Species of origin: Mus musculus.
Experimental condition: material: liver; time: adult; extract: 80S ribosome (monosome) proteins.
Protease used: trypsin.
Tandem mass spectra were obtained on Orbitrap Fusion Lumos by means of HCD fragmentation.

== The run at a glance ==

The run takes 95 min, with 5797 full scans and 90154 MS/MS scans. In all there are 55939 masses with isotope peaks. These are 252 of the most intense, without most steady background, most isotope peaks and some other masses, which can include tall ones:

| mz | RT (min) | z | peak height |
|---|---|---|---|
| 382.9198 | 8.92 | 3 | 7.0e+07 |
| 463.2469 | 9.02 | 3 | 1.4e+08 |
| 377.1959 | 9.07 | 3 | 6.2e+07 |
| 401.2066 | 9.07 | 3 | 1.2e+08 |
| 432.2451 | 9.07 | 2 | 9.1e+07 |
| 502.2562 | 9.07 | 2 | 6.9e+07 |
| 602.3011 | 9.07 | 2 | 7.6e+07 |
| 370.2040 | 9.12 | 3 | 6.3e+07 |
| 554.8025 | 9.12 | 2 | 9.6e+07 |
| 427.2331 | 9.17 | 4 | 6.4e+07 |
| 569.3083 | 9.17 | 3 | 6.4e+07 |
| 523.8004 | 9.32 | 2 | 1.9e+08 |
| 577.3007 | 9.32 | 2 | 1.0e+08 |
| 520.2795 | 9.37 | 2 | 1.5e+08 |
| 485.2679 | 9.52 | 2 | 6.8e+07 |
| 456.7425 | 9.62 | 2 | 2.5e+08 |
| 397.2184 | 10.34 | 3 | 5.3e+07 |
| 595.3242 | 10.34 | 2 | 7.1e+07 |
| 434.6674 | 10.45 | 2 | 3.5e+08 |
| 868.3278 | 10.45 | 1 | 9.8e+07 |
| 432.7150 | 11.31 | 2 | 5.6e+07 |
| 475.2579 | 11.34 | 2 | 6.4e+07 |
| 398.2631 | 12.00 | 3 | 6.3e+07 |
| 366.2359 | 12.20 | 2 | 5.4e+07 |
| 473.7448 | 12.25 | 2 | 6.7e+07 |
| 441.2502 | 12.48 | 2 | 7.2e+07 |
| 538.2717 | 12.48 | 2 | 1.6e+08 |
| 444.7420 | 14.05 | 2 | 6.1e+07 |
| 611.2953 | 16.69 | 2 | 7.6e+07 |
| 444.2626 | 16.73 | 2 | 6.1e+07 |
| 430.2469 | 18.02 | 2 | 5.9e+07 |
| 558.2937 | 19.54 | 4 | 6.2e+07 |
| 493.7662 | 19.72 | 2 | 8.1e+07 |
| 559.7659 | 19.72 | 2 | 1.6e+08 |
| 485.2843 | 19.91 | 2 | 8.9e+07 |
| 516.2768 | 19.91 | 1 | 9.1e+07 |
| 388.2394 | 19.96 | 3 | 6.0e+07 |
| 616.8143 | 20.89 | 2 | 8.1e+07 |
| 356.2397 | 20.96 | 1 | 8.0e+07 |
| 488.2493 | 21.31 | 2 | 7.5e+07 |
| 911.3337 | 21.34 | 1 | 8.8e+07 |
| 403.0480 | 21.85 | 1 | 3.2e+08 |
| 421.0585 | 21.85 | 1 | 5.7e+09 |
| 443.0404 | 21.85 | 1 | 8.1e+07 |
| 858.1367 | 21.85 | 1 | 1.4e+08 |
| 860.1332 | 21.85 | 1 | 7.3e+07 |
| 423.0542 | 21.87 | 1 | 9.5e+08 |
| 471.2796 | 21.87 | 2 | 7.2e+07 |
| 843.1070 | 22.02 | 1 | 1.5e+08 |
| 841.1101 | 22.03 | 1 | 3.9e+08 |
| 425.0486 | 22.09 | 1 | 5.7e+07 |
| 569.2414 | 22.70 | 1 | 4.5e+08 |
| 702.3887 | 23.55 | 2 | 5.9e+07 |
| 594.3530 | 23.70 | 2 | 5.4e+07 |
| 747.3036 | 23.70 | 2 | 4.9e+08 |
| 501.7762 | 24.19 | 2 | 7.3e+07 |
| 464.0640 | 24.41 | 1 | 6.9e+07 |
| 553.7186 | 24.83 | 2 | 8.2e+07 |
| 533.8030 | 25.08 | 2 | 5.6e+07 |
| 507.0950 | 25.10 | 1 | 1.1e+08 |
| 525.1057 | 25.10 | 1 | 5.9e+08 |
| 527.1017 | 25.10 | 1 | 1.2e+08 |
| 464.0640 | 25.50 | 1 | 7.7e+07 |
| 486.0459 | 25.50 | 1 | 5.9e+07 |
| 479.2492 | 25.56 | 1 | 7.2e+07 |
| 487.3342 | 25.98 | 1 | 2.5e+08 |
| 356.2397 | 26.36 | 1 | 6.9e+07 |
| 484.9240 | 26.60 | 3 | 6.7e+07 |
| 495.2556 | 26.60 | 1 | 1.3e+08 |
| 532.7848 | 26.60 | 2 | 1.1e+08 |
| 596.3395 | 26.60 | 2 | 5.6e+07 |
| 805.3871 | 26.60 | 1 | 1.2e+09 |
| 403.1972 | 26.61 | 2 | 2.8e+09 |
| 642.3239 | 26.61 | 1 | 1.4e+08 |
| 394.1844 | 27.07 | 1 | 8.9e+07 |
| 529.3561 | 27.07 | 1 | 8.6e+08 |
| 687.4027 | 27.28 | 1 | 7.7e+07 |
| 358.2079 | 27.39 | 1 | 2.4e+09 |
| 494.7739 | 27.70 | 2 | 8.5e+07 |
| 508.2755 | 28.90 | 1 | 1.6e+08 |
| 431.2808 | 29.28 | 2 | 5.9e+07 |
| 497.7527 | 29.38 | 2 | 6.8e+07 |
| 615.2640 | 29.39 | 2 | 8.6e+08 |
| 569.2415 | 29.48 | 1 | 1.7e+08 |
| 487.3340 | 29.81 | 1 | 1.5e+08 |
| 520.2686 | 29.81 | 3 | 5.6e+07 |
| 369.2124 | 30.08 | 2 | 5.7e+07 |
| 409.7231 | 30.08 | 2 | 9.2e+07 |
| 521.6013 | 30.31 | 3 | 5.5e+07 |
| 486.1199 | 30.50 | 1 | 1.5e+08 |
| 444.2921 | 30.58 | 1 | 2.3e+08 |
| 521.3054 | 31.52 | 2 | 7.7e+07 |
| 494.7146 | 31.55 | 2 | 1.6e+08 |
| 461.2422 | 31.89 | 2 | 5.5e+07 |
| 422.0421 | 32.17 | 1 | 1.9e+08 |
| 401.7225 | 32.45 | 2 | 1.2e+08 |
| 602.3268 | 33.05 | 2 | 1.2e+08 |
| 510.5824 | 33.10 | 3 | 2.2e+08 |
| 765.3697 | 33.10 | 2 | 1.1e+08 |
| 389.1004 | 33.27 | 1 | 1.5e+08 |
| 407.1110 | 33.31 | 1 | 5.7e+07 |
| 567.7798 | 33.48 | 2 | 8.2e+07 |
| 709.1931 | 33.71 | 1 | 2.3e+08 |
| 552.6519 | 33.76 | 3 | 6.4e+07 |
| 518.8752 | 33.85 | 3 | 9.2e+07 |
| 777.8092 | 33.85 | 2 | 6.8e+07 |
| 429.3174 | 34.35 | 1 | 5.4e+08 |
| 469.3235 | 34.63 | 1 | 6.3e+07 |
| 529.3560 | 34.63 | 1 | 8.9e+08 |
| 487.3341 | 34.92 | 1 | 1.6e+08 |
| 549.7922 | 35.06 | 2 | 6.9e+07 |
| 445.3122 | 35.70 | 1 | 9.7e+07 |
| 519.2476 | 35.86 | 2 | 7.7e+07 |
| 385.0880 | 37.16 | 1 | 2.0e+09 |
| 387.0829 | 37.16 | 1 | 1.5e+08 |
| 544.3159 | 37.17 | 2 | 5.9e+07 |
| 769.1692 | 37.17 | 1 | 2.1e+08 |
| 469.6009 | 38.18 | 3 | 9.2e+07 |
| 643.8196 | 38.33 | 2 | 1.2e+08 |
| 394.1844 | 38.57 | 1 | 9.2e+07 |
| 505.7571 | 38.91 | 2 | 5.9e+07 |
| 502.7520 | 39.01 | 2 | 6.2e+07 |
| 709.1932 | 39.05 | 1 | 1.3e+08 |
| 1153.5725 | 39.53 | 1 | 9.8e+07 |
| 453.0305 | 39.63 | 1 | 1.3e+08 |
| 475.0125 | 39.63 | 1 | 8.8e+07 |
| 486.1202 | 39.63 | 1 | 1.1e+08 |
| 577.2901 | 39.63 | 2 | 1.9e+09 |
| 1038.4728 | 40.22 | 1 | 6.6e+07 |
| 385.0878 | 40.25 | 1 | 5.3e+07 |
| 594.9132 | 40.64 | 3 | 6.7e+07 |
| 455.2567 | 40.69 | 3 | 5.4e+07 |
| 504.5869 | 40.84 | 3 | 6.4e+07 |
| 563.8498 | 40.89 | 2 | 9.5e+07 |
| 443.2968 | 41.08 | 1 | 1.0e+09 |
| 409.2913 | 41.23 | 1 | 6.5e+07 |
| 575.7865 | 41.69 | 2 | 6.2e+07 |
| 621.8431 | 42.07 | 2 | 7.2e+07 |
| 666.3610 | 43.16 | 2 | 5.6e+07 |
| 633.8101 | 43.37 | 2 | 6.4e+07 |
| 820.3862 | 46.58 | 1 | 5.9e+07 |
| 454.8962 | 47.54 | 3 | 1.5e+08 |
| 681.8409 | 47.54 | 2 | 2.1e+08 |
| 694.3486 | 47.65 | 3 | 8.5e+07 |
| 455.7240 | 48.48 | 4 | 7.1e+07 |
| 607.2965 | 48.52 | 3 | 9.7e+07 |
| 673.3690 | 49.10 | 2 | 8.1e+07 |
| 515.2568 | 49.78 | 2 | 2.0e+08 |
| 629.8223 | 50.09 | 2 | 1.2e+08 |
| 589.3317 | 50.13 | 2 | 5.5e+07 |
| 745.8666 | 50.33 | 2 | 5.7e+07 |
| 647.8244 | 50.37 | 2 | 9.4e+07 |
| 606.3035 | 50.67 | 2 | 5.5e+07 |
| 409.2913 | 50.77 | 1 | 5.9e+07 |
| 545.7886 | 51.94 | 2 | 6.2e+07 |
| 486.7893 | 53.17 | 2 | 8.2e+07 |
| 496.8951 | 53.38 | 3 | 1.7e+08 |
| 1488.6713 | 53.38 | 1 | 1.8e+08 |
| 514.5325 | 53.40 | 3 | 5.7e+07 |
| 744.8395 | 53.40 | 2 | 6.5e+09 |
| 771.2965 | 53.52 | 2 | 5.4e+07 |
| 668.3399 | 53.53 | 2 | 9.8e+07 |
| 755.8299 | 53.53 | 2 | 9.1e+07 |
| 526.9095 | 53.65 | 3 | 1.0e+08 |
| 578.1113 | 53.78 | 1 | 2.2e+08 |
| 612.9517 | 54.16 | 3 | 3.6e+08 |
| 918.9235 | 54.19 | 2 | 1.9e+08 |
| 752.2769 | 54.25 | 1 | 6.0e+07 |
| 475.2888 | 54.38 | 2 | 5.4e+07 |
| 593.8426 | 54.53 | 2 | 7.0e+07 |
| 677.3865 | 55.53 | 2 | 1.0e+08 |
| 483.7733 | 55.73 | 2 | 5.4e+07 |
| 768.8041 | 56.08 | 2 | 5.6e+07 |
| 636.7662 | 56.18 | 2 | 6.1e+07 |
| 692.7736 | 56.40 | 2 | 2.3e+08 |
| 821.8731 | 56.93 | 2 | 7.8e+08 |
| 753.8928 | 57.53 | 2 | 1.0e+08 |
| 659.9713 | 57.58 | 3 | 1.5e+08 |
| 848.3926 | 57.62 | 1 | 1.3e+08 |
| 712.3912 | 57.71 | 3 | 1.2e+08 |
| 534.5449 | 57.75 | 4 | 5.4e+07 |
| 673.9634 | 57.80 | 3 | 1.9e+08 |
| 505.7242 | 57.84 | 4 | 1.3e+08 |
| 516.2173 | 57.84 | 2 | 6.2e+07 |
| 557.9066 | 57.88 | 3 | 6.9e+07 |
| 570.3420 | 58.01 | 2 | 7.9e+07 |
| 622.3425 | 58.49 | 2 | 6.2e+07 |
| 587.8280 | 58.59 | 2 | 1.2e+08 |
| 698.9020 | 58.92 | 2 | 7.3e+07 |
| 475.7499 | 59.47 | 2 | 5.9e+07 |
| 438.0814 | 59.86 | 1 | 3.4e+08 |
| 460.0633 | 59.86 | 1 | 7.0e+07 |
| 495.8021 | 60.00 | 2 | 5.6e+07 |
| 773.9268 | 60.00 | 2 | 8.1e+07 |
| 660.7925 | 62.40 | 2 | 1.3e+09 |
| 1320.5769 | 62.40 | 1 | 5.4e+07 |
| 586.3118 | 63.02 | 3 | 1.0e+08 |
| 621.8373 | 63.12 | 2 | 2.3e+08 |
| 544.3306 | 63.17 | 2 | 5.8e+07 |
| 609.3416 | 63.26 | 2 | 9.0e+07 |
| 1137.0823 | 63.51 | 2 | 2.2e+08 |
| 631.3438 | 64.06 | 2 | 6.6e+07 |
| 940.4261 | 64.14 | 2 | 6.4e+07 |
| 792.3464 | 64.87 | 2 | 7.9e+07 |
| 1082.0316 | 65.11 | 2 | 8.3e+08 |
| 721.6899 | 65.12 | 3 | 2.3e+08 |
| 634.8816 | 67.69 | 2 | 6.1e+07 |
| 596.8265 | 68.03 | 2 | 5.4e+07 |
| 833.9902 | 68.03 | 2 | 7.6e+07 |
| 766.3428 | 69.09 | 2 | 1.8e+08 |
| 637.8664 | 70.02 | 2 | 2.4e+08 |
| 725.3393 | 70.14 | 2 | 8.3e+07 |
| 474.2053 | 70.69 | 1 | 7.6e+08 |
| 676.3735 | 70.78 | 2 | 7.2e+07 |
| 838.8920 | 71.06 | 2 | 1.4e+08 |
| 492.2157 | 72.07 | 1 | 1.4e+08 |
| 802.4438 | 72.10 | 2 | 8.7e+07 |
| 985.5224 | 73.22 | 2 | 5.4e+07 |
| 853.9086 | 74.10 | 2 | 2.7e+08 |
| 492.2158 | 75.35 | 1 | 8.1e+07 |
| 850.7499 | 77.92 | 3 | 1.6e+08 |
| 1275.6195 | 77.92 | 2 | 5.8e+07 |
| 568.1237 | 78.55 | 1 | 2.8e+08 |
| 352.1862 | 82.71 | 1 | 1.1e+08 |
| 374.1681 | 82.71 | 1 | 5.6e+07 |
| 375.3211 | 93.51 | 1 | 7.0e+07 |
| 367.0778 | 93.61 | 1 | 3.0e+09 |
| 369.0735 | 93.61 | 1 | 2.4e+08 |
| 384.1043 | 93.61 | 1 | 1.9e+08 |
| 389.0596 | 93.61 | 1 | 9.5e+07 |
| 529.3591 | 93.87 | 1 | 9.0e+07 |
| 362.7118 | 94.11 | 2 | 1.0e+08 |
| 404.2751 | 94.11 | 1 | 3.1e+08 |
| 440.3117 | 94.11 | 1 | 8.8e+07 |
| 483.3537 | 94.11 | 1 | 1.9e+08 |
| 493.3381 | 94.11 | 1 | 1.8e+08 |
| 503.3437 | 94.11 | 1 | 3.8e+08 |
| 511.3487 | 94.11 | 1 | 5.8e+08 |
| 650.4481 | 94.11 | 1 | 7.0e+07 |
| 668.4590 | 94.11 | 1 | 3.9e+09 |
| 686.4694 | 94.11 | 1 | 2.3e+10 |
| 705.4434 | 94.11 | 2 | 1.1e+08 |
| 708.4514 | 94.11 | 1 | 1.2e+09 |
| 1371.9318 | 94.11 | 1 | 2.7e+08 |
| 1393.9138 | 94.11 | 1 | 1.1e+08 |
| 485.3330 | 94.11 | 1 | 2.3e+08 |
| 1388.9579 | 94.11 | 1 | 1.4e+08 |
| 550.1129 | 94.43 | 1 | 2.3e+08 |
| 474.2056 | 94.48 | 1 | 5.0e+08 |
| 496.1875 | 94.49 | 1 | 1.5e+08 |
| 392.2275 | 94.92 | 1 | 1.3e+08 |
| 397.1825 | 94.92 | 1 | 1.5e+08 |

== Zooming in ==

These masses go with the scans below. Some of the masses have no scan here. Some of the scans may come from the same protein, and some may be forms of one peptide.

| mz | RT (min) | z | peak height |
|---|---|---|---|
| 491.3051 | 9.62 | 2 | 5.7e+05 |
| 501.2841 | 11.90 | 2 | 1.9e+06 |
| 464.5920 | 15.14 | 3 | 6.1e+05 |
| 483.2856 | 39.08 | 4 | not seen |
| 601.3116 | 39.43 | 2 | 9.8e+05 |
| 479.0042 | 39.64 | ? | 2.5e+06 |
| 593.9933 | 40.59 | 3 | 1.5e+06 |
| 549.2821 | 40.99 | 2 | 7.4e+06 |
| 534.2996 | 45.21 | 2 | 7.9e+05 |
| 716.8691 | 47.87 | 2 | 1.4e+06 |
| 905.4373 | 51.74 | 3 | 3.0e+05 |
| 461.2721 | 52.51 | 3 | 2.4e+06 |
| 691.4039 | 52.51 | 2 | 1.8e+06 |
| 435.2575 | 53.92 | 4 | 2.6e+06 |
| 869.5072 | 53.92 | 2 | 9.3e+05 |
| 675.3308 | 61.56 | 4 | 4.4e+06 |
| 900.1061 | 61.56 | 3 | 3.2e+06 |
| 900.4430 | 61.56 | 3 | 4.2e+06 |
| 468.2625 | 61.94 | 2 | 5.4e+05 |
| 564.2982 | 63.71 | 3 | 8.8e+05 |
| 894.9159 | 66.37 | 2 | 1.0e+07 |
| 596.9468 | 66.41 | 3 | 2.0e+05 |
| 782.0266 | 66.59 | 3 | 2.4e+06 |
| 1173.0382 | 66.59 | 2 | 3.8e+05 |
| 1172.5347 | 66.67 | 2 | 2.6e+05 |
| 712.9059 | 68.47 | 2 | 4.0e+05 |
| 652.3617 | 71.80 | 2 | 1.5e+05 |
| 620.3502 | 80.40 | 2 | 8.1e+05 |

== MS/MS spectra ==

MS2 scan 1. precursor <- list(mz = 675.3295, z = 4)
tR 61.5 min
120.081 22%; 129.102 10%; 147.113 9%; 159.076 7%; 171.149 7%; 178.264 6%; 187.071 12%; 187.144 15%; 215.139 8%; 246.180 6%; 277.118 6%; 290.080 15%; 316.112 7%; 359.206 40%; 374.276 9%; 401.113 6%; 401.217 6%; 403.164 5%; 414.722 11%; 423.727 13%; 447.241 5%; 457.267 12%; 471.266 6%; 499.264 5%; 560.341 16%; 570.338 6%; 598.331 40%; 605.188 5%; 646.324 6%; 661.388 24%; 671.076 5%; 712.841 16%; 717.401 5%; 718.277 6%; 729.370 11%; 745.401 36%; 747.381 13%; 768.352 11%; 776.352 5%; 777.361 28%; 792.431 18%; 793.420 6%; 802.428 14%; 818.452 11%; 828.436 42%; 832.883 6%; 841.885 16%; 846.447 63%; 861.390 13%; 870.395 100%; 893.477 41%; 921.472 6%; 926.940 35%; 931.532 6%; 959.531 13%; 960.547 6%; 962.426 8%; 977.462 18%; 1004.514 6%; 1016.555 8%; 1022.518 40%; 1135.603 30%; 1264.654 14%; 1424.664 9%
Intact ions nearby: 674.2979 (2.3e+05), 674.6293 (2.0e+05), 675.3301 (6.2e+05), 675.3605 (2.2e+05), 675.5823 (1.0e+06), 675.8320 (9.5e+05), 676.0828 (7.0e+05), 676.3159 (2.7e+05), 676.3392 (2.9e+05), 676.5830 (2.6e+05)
Matched peaks:
120.08  imm. F
129.10  y_1-H2O
147.11  y_1
159.08  int(TG)
171.15  a_2
187.07  int(GE)
187.14  int(TL-CO)
215.14  int(TL)
246.18  y_2
277.12  int(EF)
290.08  int(EC(cam))
316.11  int(GEE)
374.28  y_3
403.16  int(C(cam)EL)
414.72  b_7-H2O++
423.73  b_7++
447.24  y_8++
471.27  b_8-H2O++
499.26  int(VRNE)
560.34  y_5
570.34  a_5
598.33  b_5
661.39  y_6
671.08  p-NH3++++
712.84  y_12++
717.40  a_6
745.40  b_6
768.35  y_13-H2O++
777.36  y_13++
792.43  y_7
818.45  a_7
828.44  b_7-H2O
832.88  y_14-H2O++
841.89  y_14++
846.45  b_7
861.39  y_15-H2O++
870.40  y_15++
893.48  y_8
926.94  y_16++
931.53  a_8
959.53  b_8
977.46  y_17++
1004.51  y_9-H2O
1016.56  b_9
1022.52  y_9
1135.60  y_10
1264.65  y_11
1424.66  y_12
Sequences that fit:
- VVRNEFTLGEEC(cam)ELETMTGEKVK (prob. 99%)
Source protein: Fatty acid-binding protein, liver (Fabp1, P12710)

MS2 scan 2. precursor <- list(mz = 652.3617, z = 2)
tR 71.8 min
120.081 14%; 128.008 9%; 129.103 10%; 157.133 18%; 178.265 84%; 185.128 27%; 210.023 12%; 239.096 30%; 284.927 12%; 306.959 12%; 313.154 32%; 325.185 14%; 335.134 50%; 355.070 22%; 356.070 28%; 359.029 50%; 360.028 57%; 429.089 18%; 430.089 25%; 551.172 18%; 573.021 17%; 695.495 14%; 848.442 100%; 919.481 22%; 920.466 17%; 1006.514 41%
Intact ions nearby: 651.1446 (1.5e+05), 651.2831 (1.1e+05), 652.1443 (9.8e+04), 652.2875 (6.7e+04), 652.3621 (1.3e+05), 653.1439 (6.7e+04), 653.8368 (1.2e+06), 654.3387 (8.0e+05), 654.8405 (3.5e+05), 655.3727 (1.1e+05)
Matched peaks:
157.13  a_2
185.13  b_2
848.44  y_6
919.48  y_7
1006.51  y_8
Sequences that fit:
- ALLSAPWYLNR (prob. 90%)
Source protein: Beta-hexosaminidase subunit alpha (Hexa, P29416)

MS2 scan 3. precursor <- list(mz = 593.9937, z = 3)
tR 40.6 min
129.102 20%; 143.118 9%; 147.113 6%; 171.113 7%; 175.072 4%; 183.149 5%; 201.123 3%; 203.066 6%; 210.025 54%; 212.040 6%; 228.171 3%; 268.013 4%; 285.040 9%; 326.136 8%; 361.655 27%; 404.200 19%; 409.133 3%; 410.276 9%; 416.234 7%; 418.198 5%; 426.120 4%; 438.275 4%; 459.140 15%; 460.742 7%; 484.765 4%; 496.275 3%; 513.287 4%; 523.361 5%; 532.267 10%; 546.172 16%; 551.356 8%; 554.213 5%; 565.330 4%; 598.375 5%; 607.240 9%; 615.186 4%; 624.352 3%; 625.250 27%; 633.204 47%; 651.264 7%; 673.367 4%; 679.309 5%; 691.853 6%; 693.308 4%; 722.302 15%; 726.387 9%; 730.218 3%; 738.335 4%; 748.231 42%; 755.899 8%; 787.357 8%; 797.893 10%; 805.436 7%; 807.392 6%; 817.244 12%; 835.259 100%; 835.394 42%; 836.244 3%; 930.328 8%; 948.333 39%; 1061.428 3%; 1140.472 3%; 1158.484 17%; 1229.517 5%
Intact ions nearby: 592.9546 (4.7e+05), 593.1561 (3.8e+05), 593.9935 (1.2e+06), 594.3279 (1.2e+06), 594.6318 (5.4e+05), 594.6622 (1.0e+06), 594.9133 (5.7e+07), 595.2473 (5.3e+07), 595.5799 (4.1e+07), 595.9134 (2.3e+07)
Matched peaks:
129.10  y_1-H2O
143.12  a_2
147.11  y_1
171.11  b_2
484.77  y_8++
496.28  y_4
691.85  y_12++
726.39  y_6
755.90  y_13++
805.44  y_14++
Sequences that fit:
- AVVKLEGDNKMVTTFK (prob. 90%)
Source protein: Fatty acid-binding protein, liver (Fabp1, P12710)

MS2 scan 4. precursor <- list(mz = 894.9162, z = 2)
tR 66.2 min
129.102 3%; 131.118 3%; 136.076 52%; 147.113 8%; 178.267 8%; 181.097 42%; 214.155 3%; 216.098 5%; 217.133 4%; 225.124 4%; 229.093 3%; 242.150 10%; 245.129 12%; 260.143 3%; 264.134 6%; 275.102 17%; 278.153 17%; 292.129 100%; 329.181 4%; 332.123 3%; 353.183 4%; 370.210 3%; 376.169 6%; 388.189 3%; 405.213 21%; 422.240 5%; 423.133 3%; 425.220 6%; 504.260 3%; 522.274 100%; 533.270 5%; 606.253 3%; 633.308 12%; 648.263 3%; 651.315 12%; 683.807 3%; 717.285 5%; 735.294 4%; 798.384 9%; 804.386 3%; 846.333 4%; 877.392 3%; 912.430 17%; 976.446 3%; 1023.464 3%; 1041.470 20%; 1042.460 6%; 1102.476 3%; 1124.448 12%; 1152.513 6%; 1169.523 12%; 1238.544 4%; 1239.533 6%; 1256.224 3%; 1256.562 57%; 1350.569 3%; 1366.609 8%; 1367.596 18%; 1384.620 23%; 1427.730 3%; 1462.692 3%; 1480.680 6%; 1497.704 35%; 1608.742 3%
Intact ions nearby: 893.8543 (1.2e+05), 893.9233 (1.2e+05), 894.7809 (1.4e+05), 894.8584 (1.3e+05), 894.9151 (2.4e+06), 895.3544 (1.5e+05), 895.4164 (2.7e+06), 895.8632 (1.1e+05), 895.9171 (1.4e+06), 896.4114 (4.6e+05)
Matched peaks:
129.10  y_1-H2O
136.08  imm. Y
147.11  y_1
214.16  int(QL-CO)
216.10  int(QS)
217.13  int(PF-CO)
242.15  int(QL)
245.13  int(PF)
260.14  y_2-H2O
264.13  a_2
275.10  b_2-NH3
278.15  y_2
292.13  b_2
329.18  int(LQS)
370.21  int(QLQ)
376.17  int(PFM)
388.19  b_3-NH3
405.21  b_3
425.22  y_3
504.26  y_4-H2O
522.27  y_4
533.27  b_4
633.31  y_5-H2O
651.32  y_5
683.81  y_11-H2O++
798.38  y_6
804.39  y_13-H2O++
912.43  y_7
1023.46  y_8-H2O
1041.47  y_8
1152.51  y_9-NH3
1169.52  y_9
1238.54  y_10-H2O
1239.53  y_10-NH3
1256.56  y_10
1366.61  y_11-H2O
1367.60  y_11-NH3
1384.62  y_11
1480.68  y_12-NH3
1497.70  y_12
1608.74  y_13-NH3
Sequences that fit:
- YQLQSQENFEPFMK (prob. 99%)
Source protein: Fatty acid-binding protein, liver (Fabp1, P12710)

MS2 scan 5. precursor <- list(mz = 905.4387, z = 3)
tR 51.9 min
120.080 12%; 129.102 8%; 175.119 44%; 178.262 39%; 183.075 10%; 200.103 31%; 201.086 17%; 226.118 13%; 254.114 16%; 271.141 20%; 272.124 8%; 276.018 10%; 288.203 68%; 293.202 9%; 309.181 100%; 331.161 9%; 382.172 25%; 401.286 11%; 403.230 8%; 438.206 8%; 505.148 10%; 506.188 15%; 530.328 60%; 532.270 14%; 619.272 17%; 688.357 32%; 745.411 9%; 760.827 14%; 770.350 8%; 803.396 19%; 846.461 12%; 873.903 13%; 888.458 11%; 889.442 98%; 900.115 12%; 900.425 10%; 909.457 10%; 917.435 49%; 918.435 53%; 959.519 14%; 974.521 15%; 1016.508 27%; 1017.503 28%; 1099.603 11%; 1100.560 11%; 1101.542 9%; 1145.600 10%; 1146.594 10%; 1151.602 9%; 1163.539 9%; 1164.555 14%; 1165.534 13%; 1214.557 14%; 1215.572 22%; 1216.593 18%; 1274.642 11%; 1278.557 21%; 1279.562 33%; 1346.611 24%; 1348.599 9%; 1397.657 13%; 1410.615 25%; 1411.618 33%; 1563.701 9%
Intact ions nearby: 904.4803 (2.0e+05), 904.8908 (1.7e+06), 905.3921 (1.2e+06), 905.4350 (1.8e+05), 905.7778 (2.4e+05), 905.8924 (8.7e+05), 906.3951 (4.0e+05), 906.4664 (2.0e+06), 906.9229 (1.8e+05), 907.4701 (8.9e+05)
Compared with scan 1, this peptide measures about 16.01 Da heavier. Shared peaks include scan 1's b_6, b_7 and b_8. Moved by the same mass: that scan's y_10 to 1151.60.
Matched peaks:
120.08  imm. F
129.10  y_1-H2O
745.41  b_6
846.46  b_7
909.46  y_8
959.52  b_8
974.52  y_9-CH4SO
1145.60  b_10
1146.59  b_10 isotope
1151.60  y_10
1274.64  b_11
1563.70  b_13
Sequences that fit:
- VVRNEFTLGEEC(cam)ELETM(ox)TGEKVK (prob. 90%)
Source protein: Fatty acid-binding protein, liver (Fabp1, P12710)
Probably co-isolated: EAAQMDM(ox)VNDGVEDLR, 2+, precursor 904.89. Ions: y_1 175.12, b_2 201.09, b_3 272.12, y_2 288.20, y_3 403.23, y_7 803.40, y_8 917.44, y_9 1016.51, y_10 1163.54

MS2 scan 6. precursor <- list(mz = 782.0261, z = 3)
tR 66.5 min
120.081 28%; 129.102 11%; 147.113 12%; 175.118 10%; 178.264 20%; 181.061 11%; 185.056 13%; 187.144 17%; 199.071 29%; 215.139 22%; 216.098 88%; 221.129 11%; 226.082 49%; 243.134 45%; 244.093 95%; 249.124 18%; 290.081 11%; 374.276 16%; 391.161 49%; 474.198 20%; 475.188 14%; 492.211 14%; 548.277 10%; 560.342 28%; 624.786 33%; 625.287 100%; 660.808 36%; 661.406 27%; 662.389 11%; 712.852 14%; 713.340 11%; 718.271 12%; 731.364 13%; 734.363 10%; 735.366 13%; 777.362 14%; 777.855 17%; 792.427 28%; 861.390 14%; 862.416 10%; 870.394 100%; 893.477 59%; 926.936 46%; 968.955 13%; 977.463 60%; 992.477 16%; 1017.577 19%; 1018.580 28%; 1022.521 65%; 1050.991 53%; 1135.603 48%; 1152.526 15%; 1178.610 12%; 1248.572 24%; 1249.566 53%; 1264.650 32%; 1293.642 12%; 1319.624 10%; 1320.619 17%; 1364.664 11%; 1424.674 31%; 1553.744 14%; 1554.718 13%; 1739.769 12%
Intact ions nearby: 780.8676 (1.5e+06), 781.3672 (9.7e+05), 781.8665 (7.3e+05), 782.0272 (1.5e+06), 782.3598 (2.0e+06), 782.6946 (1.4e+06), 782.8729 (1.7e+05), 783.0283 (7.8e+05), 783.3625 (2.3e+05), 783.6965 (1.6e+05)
Against scan 1, this peptide measures about 354.23 Da lighter. The peaks in common include that scan's y_9, y_10, y_11, y_12, y_13++, y_15++, y_16++ and y_17++. Shifted by that mass: that scan's b_5 to 244.09 (b_2 here), b_6 to 391.16 (b_3 here), b_7 to 492.21 (b_4 here).
Matched peaks:
120.08  imm. F
129.10  y_1-H2O
147.11  y_1
187.14  int(TL-CO)
215.14  int(TL)
216.10  a_2
221.13  int(FT-CO)
226.08  b_2-H2O
243.13  int(EL)
244.09  b_2
249.12  int(FT)
290.08  int(EC(cam))
374.28  y_3
391.16  b_3
474.20  b_4-H2O
492.21  b_4
560.34  y_5
777.36  y_13++
792.43  y_7
861.39  y_15-H2O++
870.39  y_15++
893.48  y_8
926.94  y_16++
968.96  y_17-NH3++
977.46  y_17++
1022.52  y_9
1050.99  y_18++
1135.60  y_10
1264.65  y_11
1424.67  y_12
1739.77  y_15
Sequences that fit:
- NEFTLGEEC(cam)ELETMTGEKVK (prob. 99%)
Source protein: Fatty acid-binding protein, liver (Fabp1, P12710)

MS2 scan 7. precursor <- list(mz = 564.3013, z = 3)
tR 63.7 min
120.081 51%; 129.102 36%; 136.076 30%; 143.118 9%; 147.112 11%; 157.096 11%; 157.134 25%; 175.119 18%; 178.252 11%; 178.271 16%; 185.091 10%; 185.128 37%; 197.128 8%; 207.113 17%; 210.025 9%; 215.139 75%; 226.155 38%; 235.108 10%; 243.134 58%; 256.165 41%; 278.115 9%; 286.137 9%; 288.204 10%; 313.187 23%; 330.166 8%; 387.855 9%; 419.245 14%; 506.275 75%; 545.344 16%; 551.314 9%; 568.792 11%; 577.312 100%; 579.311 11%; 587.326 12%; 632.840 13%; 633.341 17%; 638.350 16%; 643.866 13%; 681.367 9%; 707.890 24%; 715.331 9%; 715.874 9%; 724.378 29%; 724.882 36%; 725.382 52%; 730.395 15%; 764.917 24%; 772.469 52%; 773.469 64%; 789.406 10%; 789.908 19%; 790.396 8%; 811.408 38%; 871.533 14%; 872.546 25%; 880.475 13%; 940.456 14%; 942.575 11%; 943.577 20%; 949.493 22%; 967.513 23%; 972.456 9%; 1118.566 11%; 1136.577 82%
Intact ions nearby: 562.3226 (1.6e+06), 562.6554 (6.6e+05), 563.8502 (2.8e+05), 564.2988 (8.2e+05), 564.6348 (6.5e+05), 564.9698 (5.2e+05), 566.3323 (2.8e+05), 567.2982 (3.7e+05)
Matched peaks:
120.08  imm. F
157.10  int(SP-CO)
175.12  y_1
185.09  int(SP)
197.13  int(PV)
207.11  int(SF-CO)
215.14  a_2
226.16  int(PK)
235.11  int(SF)
243.13  b_2
288.20  y_2
313.19  int(SPK)
330.17  b_3
419.25  y_3
506.28  y_4
568.79  y_10++
577.31  y_5
632.84  y_11++
633.34  y_11++ isotope
638.35  int(PKPVES)
681.37  y_12++
715.87  y_13-H2O++
724.38  y_6
724.88  y_13++
725.38  y_13++ isotope
789.41  y_14++
811.41  y_7
880.48  b_8
940.46  y_8
949.49  b_9-H2O
967.51  b_9
1118.57  y_10-H2O
1136.58  y_10
Sequences that fit:
- LESPKPVESFASMLR (prob. 90%)
Source protein: Small ribosomal subunit protein bS1m (Mrps28, Q9CY16)
Probably co-isolated: ALAVGGLGSIIR, 2+, precursor 563.85. Ions: b_2 185.13, b_3 256.17, y_5 545.34, y_8 772.47, y_9 871.53, y_10 942.58

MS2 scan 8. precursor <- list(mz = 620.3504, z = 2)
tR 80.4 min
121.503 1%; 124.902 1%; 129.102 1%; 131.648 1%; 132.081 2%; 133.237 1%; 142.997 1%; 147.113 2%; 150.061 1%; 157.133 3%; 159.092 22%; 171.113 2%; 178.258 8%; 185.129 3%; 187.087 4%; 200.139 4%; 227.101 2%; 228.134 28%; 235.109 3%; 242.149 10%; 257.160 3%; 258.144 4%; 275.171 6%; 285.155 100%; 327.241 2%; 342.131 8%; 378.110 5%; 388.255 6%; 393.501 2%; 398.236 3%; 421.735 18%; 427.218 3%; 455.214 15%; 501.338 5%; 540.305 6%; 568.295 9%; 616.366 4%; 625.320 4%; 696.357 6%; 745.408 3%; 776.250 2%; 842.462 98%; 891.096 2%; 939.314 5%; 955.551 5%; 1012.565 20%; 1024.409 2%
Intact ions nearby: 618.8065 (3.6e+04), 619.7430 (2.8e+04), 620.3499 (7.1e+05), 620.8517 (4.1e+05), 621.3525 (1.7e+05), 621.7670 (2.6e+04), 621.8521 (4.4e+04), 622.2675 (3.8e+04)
Matched peaks:
129.10  y_1-H2O
147.11  y_1
171.11  int(IG)
200.14  a_2
227.10  int(PE)
228.13  b_2
242.15  int(IQ)
257.16  a_3
258.14  y_2-NH3
275.17  y_2
285.16  b_3
342.13  int(PED)
388.26  y_3
398.24  b_4
421.74  y_7++
455.21  int(LPED)
501.34  y_4
568.30  int(PEDLI)
616.37  y_5
696.36  int(PEDLIQ)
745.41  y_6
842.46  y_7
955.55  y_8
1012.57  y_9
Sequences that fit:
- (carb)-AIGLPEDLIQK (prob. 85%)
Source protein: Fatty acid-binding protein, liver (Fabp1, P12710)

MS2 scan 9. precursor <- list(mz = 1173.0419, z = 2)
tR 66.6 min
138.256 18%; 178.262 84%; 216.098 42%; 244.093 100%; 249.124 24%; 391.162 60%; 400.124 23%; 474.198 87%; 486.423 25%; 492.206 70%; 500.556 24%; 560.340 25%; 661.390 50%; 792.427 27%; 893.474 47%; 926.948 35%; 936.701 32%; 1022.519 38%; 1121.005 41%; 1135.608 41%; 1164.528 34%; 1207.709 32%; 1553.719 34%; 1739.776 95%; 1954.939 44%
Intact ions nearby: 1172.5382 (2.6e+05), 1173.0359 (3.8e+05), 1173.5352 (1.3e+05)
Matched peaks:
216.10  a_2
244.09  b_2
249.12  int(FT)
391.16  b_3
474.20  b_4-H2O
492.21  b_4
560.34  y_5
661.39  y_6
792.43  y_7
893.47  y_8
926.95  y_16++
1022.52  y_9
1135.61  y_10
1553.72  y_13
1739.78  y_15
Sequences that fit:
- NEFTLGEEC(cam)ELETMTGEKVK picked at isotope +1 (prob. 99%)
Source protein: Fatty acid-binding protein, liver (Fabp1, P12710)

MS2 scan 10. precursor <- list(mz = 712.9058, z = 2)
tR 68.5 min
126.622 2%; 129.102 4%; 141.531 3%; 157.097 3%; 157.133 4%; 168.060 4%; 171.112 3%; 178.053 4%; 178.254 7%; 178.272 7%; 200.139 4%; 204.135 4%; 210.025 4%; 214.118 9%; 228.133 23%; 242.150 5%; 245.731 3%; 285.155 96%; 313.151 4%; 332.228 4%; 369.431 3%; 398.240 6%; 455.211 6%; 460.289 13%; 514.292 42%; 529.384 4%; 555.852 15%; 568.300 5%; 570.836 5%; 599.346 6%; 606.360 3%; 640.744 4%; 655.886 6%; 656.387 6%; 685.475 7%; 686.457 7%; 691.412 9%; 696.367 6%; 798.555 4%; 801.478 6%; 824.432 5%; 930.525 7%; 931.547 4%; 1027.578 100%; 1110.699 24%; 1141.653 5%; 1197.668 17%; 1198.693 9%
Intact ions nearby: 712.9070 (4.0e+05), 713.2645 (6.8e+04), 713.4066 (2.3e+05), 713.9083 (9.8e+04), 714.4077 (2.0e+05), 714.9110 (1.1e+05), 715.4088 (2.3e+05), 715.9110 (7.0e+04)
Compared with scan 8, this peptide measures about 185.11 Da heavier. The peaks in common include that scan's b_2, b_3 and b_4. Moved by the same mass: scan 8's y_1 to 332.23 (y_3 here), y_2 to 460.29 (y_4 here), y_4 to 686.46 (y_6 here), y_5 to 801.48 (y_7 here), y_6 to 930.53 (y_8 here).
Matched peaks:
129.10  y_1-H2O
171.11  int(IG)
200.14  a_2
204.14  y_2
228.13  b_2
242.15  int(IQ)
285.16  b_3
332.23  y_3
398.24  b_4
455.21  int(LPED)
460.29  y_4
514.29  y_9++
568.30  int(PEDLI)
570.84  y_10++
599.35  y_11++
655.89  y_12++
656.39  y_12++ isotope
686.46  y_6
801.48  y_7
930.53  y_8
1027.58  y_9
1197.67  y_11
Sequences that fit:
- (carb)-AIGLPEDLIQKGK (prob. 85%)
Source protein: Fatty acid-binding protein, liver (Fabp1, P12710)

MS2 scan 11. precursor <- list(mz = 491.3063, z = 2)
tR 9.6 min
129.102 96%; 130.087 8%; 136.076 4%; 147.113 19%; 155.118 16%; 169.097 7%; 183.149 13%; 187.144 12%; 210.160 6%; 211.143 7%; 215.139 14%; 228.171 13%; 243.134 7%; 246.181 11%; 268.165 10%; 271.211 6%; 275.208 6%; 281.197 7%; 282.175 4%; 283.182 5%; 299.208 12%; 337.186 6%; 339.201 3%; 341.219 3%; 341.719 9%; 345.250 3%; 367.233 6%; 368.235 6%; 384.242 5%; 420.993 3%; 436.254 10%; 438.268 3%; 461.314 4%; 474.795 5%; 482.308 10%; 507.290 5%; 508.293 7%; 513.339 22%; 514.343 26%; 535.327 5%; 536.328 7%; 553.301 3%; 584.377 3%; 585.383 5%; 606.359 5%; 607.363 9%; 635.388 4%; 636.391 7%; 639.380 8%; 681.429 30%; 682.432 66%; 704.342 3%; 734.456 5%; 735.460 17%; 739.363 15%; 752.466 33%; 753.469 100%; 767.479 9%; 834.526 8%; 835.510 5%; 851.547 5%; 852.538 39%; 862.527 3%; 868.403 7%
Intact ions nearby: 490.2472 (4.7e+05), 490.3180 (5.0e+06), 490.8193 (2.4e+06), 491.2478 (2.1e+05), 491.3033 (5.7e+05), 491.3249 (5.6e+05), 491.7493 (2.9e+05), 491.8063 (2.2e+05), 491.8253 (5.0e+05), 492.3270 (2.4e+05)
Matched peaks:
129.10  y_1-H2O
130.09  y_1-NH3
147.11  y_1
187.14  a_2
215.14  b_2
384.24  y_6++
482.31  p-H2O++
639.38  y_5
767.48  y_6
835.51  b_7
Sequences that fit:
- TLKHELLK (prob. 90%)
Source protein: Serum paraoxonase/lactonase 3 (Pon3, Q62087)
Probably co-isolated: KVAPAPAVVK, 2+, precursor 490.32. Ions: b_2 228.17, y_2 246.18, b_3 299.21, y_3 345.25, y_5 513.34, y_6 584.38, b_7 635.39, y_7 681.43, b_8 734.46, y_8 752.47

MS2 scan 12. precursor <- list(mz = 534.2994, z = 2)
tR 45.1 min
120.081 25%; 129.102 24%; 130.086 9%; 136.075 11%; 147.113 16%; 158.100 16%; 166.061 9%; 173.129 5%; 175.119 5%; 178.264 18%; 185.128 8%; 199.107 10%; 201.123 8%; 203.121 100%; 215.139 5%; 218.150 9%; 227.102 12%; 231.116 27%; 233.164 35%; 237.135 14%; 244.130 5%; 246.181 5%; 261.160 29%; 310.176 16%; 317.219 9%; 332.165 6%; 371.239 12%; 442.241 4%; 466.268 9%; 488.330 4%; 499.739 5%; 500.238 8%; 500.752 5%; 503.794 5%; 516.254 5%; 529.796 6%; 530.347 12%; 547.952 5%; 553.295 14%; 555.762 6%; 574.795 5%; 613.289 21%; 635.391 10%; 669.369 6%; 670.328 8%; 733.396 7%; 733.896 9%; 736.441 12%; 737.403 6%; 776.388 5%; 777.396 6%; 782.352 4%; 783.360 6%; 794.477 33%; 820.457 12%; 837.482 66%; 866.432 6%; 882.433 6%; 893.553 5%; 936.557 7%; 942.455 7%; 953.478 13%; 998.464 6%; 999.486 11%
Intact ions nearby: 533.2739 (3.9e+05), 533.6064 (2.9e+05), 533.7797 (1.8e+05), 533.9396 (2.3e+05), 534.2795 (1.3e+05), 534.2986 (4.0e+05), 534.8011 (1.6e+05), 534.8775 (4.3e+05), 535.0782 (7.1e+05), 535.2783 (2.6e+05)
Matched peaks:
120.08  imm. F
129.10  y_1-H2O
130.09  y_1-NH3
147.11  y_1
203.12  a_2
231.12  b_2
317.22  y_3
332.17  b_3
635.39  y_5
736.44  y_6
820.46  y_7-NH3
837.48  y_7
936.56  y_8
Sequences that fit:
- MVTTFK(carb)GIK (prob. 90%)
Source protein: Fatty acid-binding protein, liver (Fabp1, P12710)

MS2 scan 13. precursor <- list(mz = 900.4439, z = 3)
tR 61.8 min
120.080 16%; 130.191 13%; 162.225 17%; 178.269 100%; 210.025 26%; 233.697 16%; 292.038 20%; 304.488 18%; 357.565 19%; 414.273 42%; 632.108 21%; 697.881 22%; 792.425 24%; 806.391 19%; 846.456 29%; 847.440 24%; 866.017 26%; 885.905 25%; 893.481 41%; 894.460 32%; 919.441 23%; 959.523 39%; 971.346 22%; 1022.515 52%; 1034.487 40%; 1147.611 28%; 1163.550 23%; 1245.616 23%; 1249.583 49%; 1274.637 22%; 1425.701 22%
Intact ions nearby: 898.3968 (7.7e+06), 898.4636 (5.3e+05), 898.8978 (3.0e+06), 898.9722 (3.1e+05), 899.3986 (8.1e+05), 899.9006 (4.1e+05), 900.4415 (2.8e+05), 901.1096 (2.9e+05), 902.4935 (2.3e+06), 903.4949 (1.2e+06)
Matched peaks:
120.08  imm. F
792.43  y_7
846.46  b_7
893.48  y_8
959.52  b_8
1022.52  y_9
1163.55  y_20-H2O++
1274.64  b_11
Sequences that fit:
- VVRNEFTLGEEC(cam)ELETMTGEKVK picked at isotope +1 (prob. 90%)
Source protein: Fatty acid-binding protein, liver (Fabp1, P12710)

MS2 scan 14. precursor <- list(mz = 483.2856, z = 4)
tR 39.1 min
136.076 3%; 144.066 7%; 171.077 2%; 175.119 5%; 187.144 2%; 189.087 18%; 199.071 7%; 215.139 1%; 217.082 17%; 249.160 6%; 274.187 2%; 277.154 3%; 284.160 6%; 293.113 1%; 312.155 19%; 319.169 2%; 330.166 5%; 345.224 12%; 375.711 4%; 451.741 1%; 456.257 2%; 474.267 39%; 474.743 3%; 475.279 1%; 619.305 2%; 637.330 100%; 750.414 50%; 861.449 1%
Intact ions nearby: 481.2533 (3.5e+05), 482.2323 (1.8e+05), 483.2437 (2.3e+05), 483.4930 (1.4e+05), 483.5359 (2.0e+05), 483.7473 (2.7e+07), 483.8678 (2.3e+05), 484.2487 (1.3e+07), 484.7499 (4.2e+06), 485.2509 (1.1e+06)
Matched peaks:
175.12  y_1
345.22  y_3
Sequences that fit:
- HSPLTQLGPAKDKLVIGR (prob. 60%)
Source protein: Small ribosomal subunit protein bS1m (Mrps28, Q9CY16), if the peptide is right

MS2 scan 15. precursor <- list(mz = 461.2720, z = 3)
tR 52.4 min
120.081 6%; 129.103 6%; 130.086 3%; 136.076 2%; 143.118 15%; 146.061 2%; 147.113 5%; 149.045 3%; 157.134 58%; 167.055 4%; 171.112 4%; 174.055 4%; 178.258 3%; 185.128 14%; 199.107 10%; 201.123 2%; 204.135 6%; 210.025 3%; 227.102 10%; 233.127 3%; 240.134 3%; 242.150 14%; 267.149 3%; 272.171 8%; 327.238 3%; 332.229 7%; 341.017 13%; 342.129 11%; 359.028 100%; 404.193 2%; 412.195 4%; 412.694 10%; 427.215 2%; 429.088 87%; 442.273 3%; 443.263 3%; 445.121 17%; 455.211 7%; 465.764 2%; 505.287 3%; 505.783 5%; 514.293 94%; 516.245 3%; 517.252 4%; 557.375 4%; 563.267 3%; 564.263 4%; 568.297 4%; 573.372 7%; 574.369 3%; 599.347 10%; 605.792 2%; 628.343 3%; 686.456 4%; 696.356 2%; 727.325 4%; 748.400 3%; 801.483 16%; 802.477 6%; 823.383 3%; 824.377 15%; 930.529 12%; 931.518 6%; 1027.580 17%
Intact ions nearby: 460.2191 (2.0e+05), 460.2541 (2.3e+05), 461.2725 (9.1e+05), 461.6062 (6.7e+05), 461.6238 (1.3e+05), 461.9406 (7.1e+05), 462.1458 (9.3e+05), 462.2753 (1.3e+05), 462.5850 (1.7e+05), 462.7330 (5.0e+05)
Compared with scan 10, the neutral mass is about 43.00 Da lighter. The peaks in common include that scan's y_2, y_3, y_6, y_7, y_8, y_9, y_9++ and y_11++. Shifted by that mass: scan 10's b_2 to 185.13, b_3 to 242.15.
Matched peaks:
129.10  y_1-H2O
130.09  y_1-NH3
143.12  int(IG-CO)
147.11  y_1
157.13  a_2
171.11  int(IG)
185.13  b_2
199.11  int(PE-CO)
204.14  y_2
227.10  int(PE)
242.15  b_3
332.23  y_3
342.13  int(PED)
443.26  y_4-NH3
455.21  int(LPED)
465.76  y_8++
505.29  y_9-H2O++
505.78  y_9-NH3++
514.29  y_9++
568.30  int(PEDLI)
573.37  y_5
599.35  y_11++
686.46  y_6
696.36  b_7
801.48  y_7
930.53  y_8
1027.58  y_9
Sequences that fit:
- AIGLPEDLIQKGK (prob. 99%)
Source protein: Fatty acid-binding protein, liver (Fabp1, P12710)

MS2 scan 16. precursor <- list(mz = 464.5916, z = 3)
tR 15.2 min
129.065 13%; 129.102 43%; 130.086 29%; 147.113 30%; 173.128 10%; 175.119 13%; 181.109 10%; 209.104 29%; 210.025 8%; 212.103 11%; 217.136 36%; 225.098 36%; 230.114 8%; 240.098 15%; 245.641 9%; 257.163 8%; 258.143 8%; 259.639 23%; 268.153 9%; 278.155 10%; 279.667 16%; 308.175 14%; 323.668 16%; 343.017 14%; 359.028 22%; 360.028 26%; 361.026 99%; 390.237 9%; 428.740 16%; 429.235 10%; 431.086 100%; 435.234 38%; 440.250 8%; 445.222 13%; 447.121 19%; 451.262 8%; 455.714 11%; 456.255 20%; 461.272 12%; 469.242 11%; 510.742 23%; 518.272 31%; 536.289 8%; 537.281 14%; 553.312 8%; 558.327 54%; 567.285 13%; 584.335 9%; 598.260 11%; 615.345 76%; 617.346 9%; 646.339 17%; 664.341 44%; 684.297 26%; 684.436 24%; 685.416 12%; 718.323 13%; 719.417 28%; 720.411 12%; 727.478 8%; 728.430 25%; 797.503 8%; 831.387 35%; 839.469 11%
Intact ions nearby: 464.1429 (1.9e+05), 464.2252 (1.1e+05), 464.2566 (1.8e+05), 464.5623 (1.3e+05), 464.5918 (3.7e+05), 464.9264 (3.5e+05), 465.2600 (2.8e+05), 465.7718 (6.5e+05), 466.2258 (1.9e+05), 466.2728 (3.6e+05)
Matched peaks:
129.10  y_1-H2O
130.09  y_1-NH3
147.11  y_1
225.10  b_2
259.64  b_5-H2O++
279.67  y_5++
308.18  y_6++
323.67  b_6-H2O++
390.24  y_3
435.23  b_4
440.25  int(PLTQ)
461.27  y_4
518.27  b_5-H2O
536.29  b_5
558.33  y_5
584.34  y_11++
615.35  y_6
646.34  b_6-H2O
664.34  b_6
728.43  y_7
839.47  y_8-NH3
Sequences that fit:
- HSPLTQLGPAKDK (prob. 99%)
Source protein: Small ribosomal subunit protein bS1m (Mrps28, Q9CY16)

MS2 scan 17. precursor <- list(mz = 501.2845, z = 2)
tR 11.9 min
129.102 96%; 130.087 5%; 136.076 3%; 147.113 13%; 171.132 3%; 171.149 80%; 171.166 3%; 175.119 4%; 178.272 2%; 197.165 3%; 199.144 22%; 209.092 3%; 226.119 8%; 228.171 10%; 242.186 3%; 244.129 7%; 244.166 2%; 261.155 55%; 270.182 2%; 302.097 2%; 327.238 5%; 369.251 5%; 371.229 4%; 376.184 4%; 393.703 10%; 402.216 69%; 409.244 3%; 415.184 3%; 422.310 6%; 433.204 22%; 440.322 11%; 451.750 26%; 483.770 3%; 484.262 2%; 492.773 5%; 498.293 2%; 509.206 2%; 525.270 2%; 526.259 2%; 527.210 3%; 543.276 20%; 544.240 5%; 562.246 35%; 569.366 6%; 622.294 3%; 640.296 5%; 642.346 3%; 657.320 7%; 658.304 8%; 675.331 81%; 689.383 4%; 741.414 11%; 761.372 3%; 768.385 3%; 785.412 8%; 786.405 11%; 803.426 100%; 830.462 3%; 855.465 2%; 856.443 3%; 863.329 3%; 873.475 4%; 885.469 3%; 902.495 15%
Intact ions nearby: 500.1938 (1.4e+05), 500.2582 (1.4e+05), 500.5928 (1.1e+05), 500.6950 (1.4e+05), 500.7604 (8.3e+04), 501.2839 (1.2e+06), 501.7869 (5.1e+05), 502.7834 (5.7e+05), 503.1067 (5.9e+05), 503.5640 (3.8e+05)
Matched peaks:
129.10  y_1-H2O
130.09  y_1-NH3
147.11  y_1
171.15  a_2
199.14  b_2
228.17  int(VK)
242.19  int(KL)
244.13  y_2-NH3
261.16  y_2
302.10  int(EGD)
327.24  b_3
371.23  int(KLE)
376.18  y_3
393.70  y_7-NH3++
402.22  y_7++
415.18  int(LEGD)
422.31  b_4-H2O
433.20  y_4
440.32  b_4
451.75  y_8++
492.77  p-NH3++
544.24  y_5-H2O
562.25  y_5
569.37  b_5
657.32  y_6-H2O
658.30  y_6-NH3
675.33  y_6
741.41  b_7
785.41  y_7-H2O
786.41  y_7-NH3
803.43  y_7
855.47  b_8
885.47  y_8-NH3
902.50  y_8
Sequences that fit:
- VVKLEGDNK (prob. 99%)
Source protein: Fatty acid-binding protein, liver (Fabp1, P12710)

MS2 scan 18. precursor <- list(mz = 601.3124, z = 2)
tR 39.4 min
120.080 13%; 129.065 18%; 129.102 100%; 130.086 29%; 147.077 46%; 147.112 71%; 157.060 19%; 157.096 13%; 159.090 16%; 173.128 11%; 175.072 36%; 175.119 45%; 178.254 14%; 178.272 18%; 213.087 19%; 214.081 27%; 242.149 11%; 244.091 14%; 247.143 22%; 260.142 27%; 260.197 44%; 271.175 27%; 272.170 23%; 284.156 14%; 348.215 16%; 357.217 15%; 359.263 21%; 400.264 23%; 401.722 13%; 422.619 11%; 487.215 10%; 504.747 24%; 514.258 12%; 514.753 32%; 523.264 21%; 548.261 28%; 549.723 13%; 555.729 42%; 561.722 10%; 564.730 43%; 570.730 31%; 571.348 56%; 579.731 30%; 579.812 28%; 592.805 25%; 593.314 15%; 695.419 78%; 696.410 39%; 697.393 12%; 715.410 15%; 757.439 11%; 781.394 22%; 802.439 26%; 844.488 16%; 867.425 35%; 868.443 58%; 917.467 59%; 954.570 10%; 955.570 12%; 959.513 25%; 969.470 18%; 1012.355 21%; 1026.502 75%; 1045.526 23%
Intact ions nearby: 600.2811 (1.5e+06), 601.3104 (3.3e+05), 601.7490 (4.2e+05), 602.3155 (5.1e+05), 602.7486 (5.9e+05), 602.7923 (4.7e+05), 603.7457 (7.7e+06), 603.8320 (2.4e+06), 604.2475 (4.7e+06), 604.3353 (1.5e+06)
Matched peaks:
129.10  a_1
157.10  b_1
175.12  y_1
272.17  y_2
400.26  y_3
401.72  y_7++
487.22  b_4
514.26  b_9++
514.75  y_9-NH3++
523.26  y_9++
592.81  p-NH3++
697.39  y_6-H2O
715.41  y_6
802.44  y_7
917.47  y_8
1045.53  y_9
Sequences that fit:
- (carb)-IQDSLSDKPR (prob. 90%)
Source protein: Serum paraoxonase/lactonase 3 (Pon3, Q62087)

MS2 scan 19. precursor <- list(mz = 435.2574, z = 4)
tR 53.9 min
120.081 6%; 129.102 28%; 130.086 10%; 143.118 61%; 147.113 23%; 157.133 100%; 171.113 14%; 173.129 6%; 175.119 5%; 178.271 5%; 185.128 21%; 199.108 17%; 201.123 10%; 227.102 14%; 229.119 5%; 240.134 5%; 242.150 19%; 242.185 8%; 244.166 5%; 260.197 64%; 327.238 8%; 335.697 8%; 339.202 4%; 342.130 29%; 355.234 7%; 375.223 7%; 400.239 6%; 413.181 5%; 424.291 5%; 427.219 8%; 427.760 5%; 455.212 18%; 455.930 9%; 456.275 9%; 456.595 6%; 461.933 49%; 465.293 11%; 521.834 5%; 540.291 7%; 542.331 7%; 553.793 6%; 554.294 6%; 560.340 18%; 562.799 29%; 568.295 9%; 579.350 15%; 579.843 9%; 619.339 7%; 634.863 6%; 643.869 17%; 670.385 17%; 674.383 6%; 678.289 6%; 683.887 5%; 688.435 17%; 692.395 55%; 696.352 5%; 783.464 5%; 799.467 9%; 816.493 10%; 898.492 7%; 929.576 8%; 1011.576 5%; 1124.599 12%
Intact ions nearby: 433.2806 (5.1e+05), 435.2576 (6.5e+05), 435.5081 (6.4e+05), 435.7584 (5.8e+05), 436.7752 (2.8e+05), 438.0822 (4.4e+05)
Against scan 15, the neutral mass is about 356.21 Da heavier. The peaks in common include that scan's b_2, b_3, b_7 and y_1. Moved by the same mass, divided by the ion's charge: scan 15's y_2 to 560.34 (y_5 here), y_3 to 688.44 (y_6 here), y_5 to 929.58 (y_8 here), y_8++ to 643.87 (y_11++ here), y_9++ to 692.40 (y_12++ here).
Matched peaks:
129.10  y_1-H2O
130.09  y_1-NH3
143.12  int(IG-CO)
147.11  y_1
157.13  a_2
171.11  int(IG)
185.13  b_2
199.11  int(PE-CO)
201.12  int(DL-CO)
227.10  int(PE)
229.12  int(DL)
242.15  b_3
242.19  y_2-H2O
260.20  y_2
327.24  a_4
342.13  int(PED)
355.23  b_4
375.22  y_3
400.24  y_7-NH3++
455.21  int(LPED)
461.93  y_12+++
465.29  y_8++
521.83  y_9++
542.33  y_5-H2O
560.34  y_5
568.30  int(PEDLI)
579.35  y_10++
634.86  y_11-H2O++
643.87  y_11++
683.89  y_12-NH3++
688.44  y_6
692.40  y_12++
696.35  b_7
799.47  y_7-NH3
816.49  y_7
929.58  y_8
Sequences that fit:
- AIGLPEDLIQKGKDIK (prob. 99%)
Source protein: Fatty acid-binding protein, liver (Fabp1, P12710)

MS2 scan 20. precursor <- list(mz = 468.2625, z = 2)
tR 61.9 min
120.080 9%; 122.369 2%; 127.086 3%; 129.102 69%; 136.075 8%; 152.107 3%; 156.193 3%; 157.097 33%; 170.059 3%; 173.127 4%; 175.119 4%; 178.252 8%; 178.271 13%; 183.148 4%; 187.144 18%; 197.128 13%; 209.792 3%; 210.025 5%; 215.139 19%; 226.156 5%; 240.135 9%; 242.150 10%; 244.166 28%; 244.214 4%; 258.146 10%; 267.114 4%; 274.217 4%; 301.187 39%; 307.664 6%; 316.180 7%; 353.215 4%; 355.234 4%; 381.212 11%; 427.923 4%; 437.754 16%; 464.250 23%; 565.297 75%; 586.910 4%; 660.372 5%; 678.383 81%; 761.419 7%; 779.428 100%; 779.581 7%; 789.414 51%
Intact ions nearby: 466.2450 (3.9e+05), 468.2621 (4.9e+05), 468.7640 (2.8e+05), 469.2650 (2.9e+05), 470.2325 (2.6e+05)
Matched peaks:
129.10  a_1
136.08  imm. Y
157.10  b_1
187.14  int(TI-CO)
197.13  int(TI-H2O)
215.14  int(TI)
226.16  y_2-H2O
240.14  b_2-H2O
244.17  y_2
258.15  b_2
301.19  y_3
353.22  b_3-H2O
381.21  y_7-H2O++
464.25  y_4
565.30  y_5
660.37  y_6-H2O
678.38  y_6
761.42  y_7-H2O
779.43  y_7
789.41  b_7
Sequences that fit:
- (carb)-LTITYGPK (prob. 85%)
Source protein: Fatty acid-binding protein, liver (Fabp1, P12710)

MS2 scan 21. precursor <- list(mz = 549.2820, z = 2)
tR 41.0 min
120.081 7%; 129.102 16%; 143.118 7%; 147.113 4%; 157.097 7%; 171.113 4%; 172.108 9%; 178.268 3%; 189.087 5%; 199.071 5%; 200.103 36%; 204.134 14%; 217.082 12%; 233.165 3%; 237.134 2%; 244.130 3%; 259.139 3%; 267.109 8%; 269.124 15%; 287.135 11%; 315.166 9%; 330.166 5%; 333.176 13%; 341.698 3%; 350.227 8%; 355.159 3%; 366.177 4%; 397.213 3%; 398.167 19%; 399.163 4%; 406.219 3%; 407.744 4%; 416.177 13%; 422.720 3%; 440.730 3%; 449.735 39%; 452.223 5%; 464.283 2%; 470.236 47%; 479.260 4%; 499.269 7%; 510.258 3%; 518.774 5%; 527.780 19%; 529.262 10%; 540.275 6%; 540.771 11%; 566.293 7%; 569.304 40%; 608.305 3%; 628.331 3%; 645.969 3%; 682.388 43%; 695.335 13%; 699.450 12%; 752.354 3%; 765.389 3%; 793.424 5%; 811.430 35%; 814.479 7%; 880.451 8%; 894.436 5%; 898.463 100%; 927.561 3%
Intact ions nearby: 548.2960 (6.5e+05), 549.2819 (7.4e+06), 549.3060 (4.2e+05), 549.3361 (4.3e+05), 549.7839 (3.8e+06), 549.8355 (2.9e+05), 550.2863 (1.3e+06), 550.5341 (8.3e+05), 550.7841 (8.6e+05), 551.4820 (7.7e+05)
Matched peaks:
129.10  y_1-H2O
147.11  y_1
172.11  a_2
189.09  int(SE-CO)
199.07  int(SE-H2O)
200.10  b_2
204.13  y_2
217.08  int(SE)
237.13  int(VH)
259.14  a_3
267.11  int(HE)
269.12  b_3-H2O
287.14  b_3
315.17  y_3-H2O
330.17  int(SEI)
333.18  y_3
341.70  y_6++
366.18  int(VHE)
397.21  y_7-H2O++
398.17  b_4-H2O
406.22  y_7++
416.18  b_4
440.73  y_8-H2O++
449.74  y_8++
452.22  y_4-H2O
470.24  y_4
479.26  int(EIVH)
499.27  y_9++
529.26  b_5
540.28  p-H2O++
540.77  p-NH3++
569.30  y_5
628.33  b_6
682.39  y_6
765.39  b_7
793.42  y_7-H2O
811.43  y_7
880.45  y_8-H2O
894.44  b_8
898.46  y_8
Sequences that fit:
- (carb)-GVSEIVHEGK (prob. 85%)
Source protein: Fatty acid-binding protein, liver (Fabp1, P12710)

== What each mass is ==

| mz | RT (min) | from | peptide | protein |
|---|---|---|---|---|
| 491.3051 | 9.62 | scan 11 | TLKHELLK | Pon3 |
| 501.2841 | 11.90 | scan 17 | VVKLEGDNK | Fabp1 |
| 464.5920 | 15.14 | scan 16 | HSPLTQLGPAKDK | Mrps28 |
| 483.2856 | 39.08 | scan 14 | HSPLTQLGPAKDKLVIGR (uncertain) | Mrps28, if the peptide is right |
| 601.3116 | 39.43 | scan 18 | (carb)-IQDSLSDKPR | Pon3 |
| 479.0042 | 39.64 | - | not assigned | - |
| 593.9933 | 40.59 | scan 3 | AVVKLEGDNKMVTTFK | Fabp1 |
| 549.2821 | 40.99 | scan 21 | (carb)-GVSEIVHEGK | Fabp1 |
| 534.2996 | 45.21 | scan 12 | MVTTFK(carb)GIK | Fabp1 |
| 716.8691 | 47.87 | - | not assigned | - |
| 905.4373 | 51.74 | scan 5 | VVRNEFTLGEEC(cam)ELETM(ox)TGEKVK | Fabp1 |
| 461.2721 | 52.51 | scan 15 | AIGLPEDLIQKGK | Fabp1 |
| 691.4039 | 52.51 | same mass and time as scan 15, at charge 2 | AIGLPEDLIQKGK | Fabp1 |
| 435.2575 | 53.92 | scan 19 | AIGLPEDLIQKGKDIK | Fabp1 |
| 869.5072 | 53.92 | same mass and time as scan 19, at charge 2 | AIGLPEDLIQKGKDIK | Fabp1 |
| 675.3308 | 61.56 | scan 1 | VVRNEFTLGEEC(cam)ELETMTGEKVK | Fabp1 |
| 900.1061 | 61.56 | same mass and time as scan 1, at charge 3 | VVRNEFTLGEEC(cam)ELETMTGEKVK | Fabp1 |
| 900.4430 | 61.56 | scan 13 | VVRNEFTLGEEC(cam)ELETMTGEKVK picked at isotope +1 | Fabp1 |
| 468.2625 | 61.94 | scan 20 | (carb)-LTITYGPK | Fabp1 |
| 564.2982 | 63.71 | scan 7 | LESPKPVESFASMLR | Mrps28 |
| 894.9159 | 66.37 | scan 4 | YQLQSQENFEPFMK | Fabp1 |
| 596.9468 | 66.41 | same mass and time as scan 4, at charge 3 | YQLQSQENFEPFMK | Fabp1 |
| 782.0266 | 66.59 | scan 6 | NEFTLGEEC(cam)ELETMTGEKVK | Fabp1 |
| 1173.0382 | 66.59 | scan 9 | NEFTLGEEC(cam)ELETMTGEKVK picked at isotope +1 | Fabp1 |
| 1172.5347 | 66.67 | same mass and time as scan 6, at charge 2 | NEFTLGEEC(cam)ELETMTGEKVK | Fabp1 |
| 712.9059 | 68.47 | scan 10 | (carb)-AIGLPEDLIQKGK | Fabp1 |
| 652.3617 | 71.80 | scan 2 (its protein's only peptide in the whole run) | ALLSAPWYLNR | Hexa (rests on one peptide) |
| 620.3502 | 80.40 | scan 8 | (carb)-AIGLPEDLIQK | Fabp1 |

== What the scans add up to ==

- Scans 1, 3, 4, 5, 6, 8, 9, 10, 12, 13, 15, 17, 19, 20 and 21: 11 peptides of Fatty acid-binding protein, liver (Fabp1, P12710). These scans cover residues 7-46 and 50-99 of its 127 residues.
- Scans 7 and 16: 2 peptides of Small ribosomal subunit protein bS1m (Mrps28, Q9CY16). These scans cover residues 70-97 of its 186 residues. Scan 14 may belong here too.
- Scans 11 and 18: 2 peptides of Serum paraoxonase/lactonase 3 (Pon3, Q62087). These scans cover residues 157-164 and 306-315 of its 354 residues.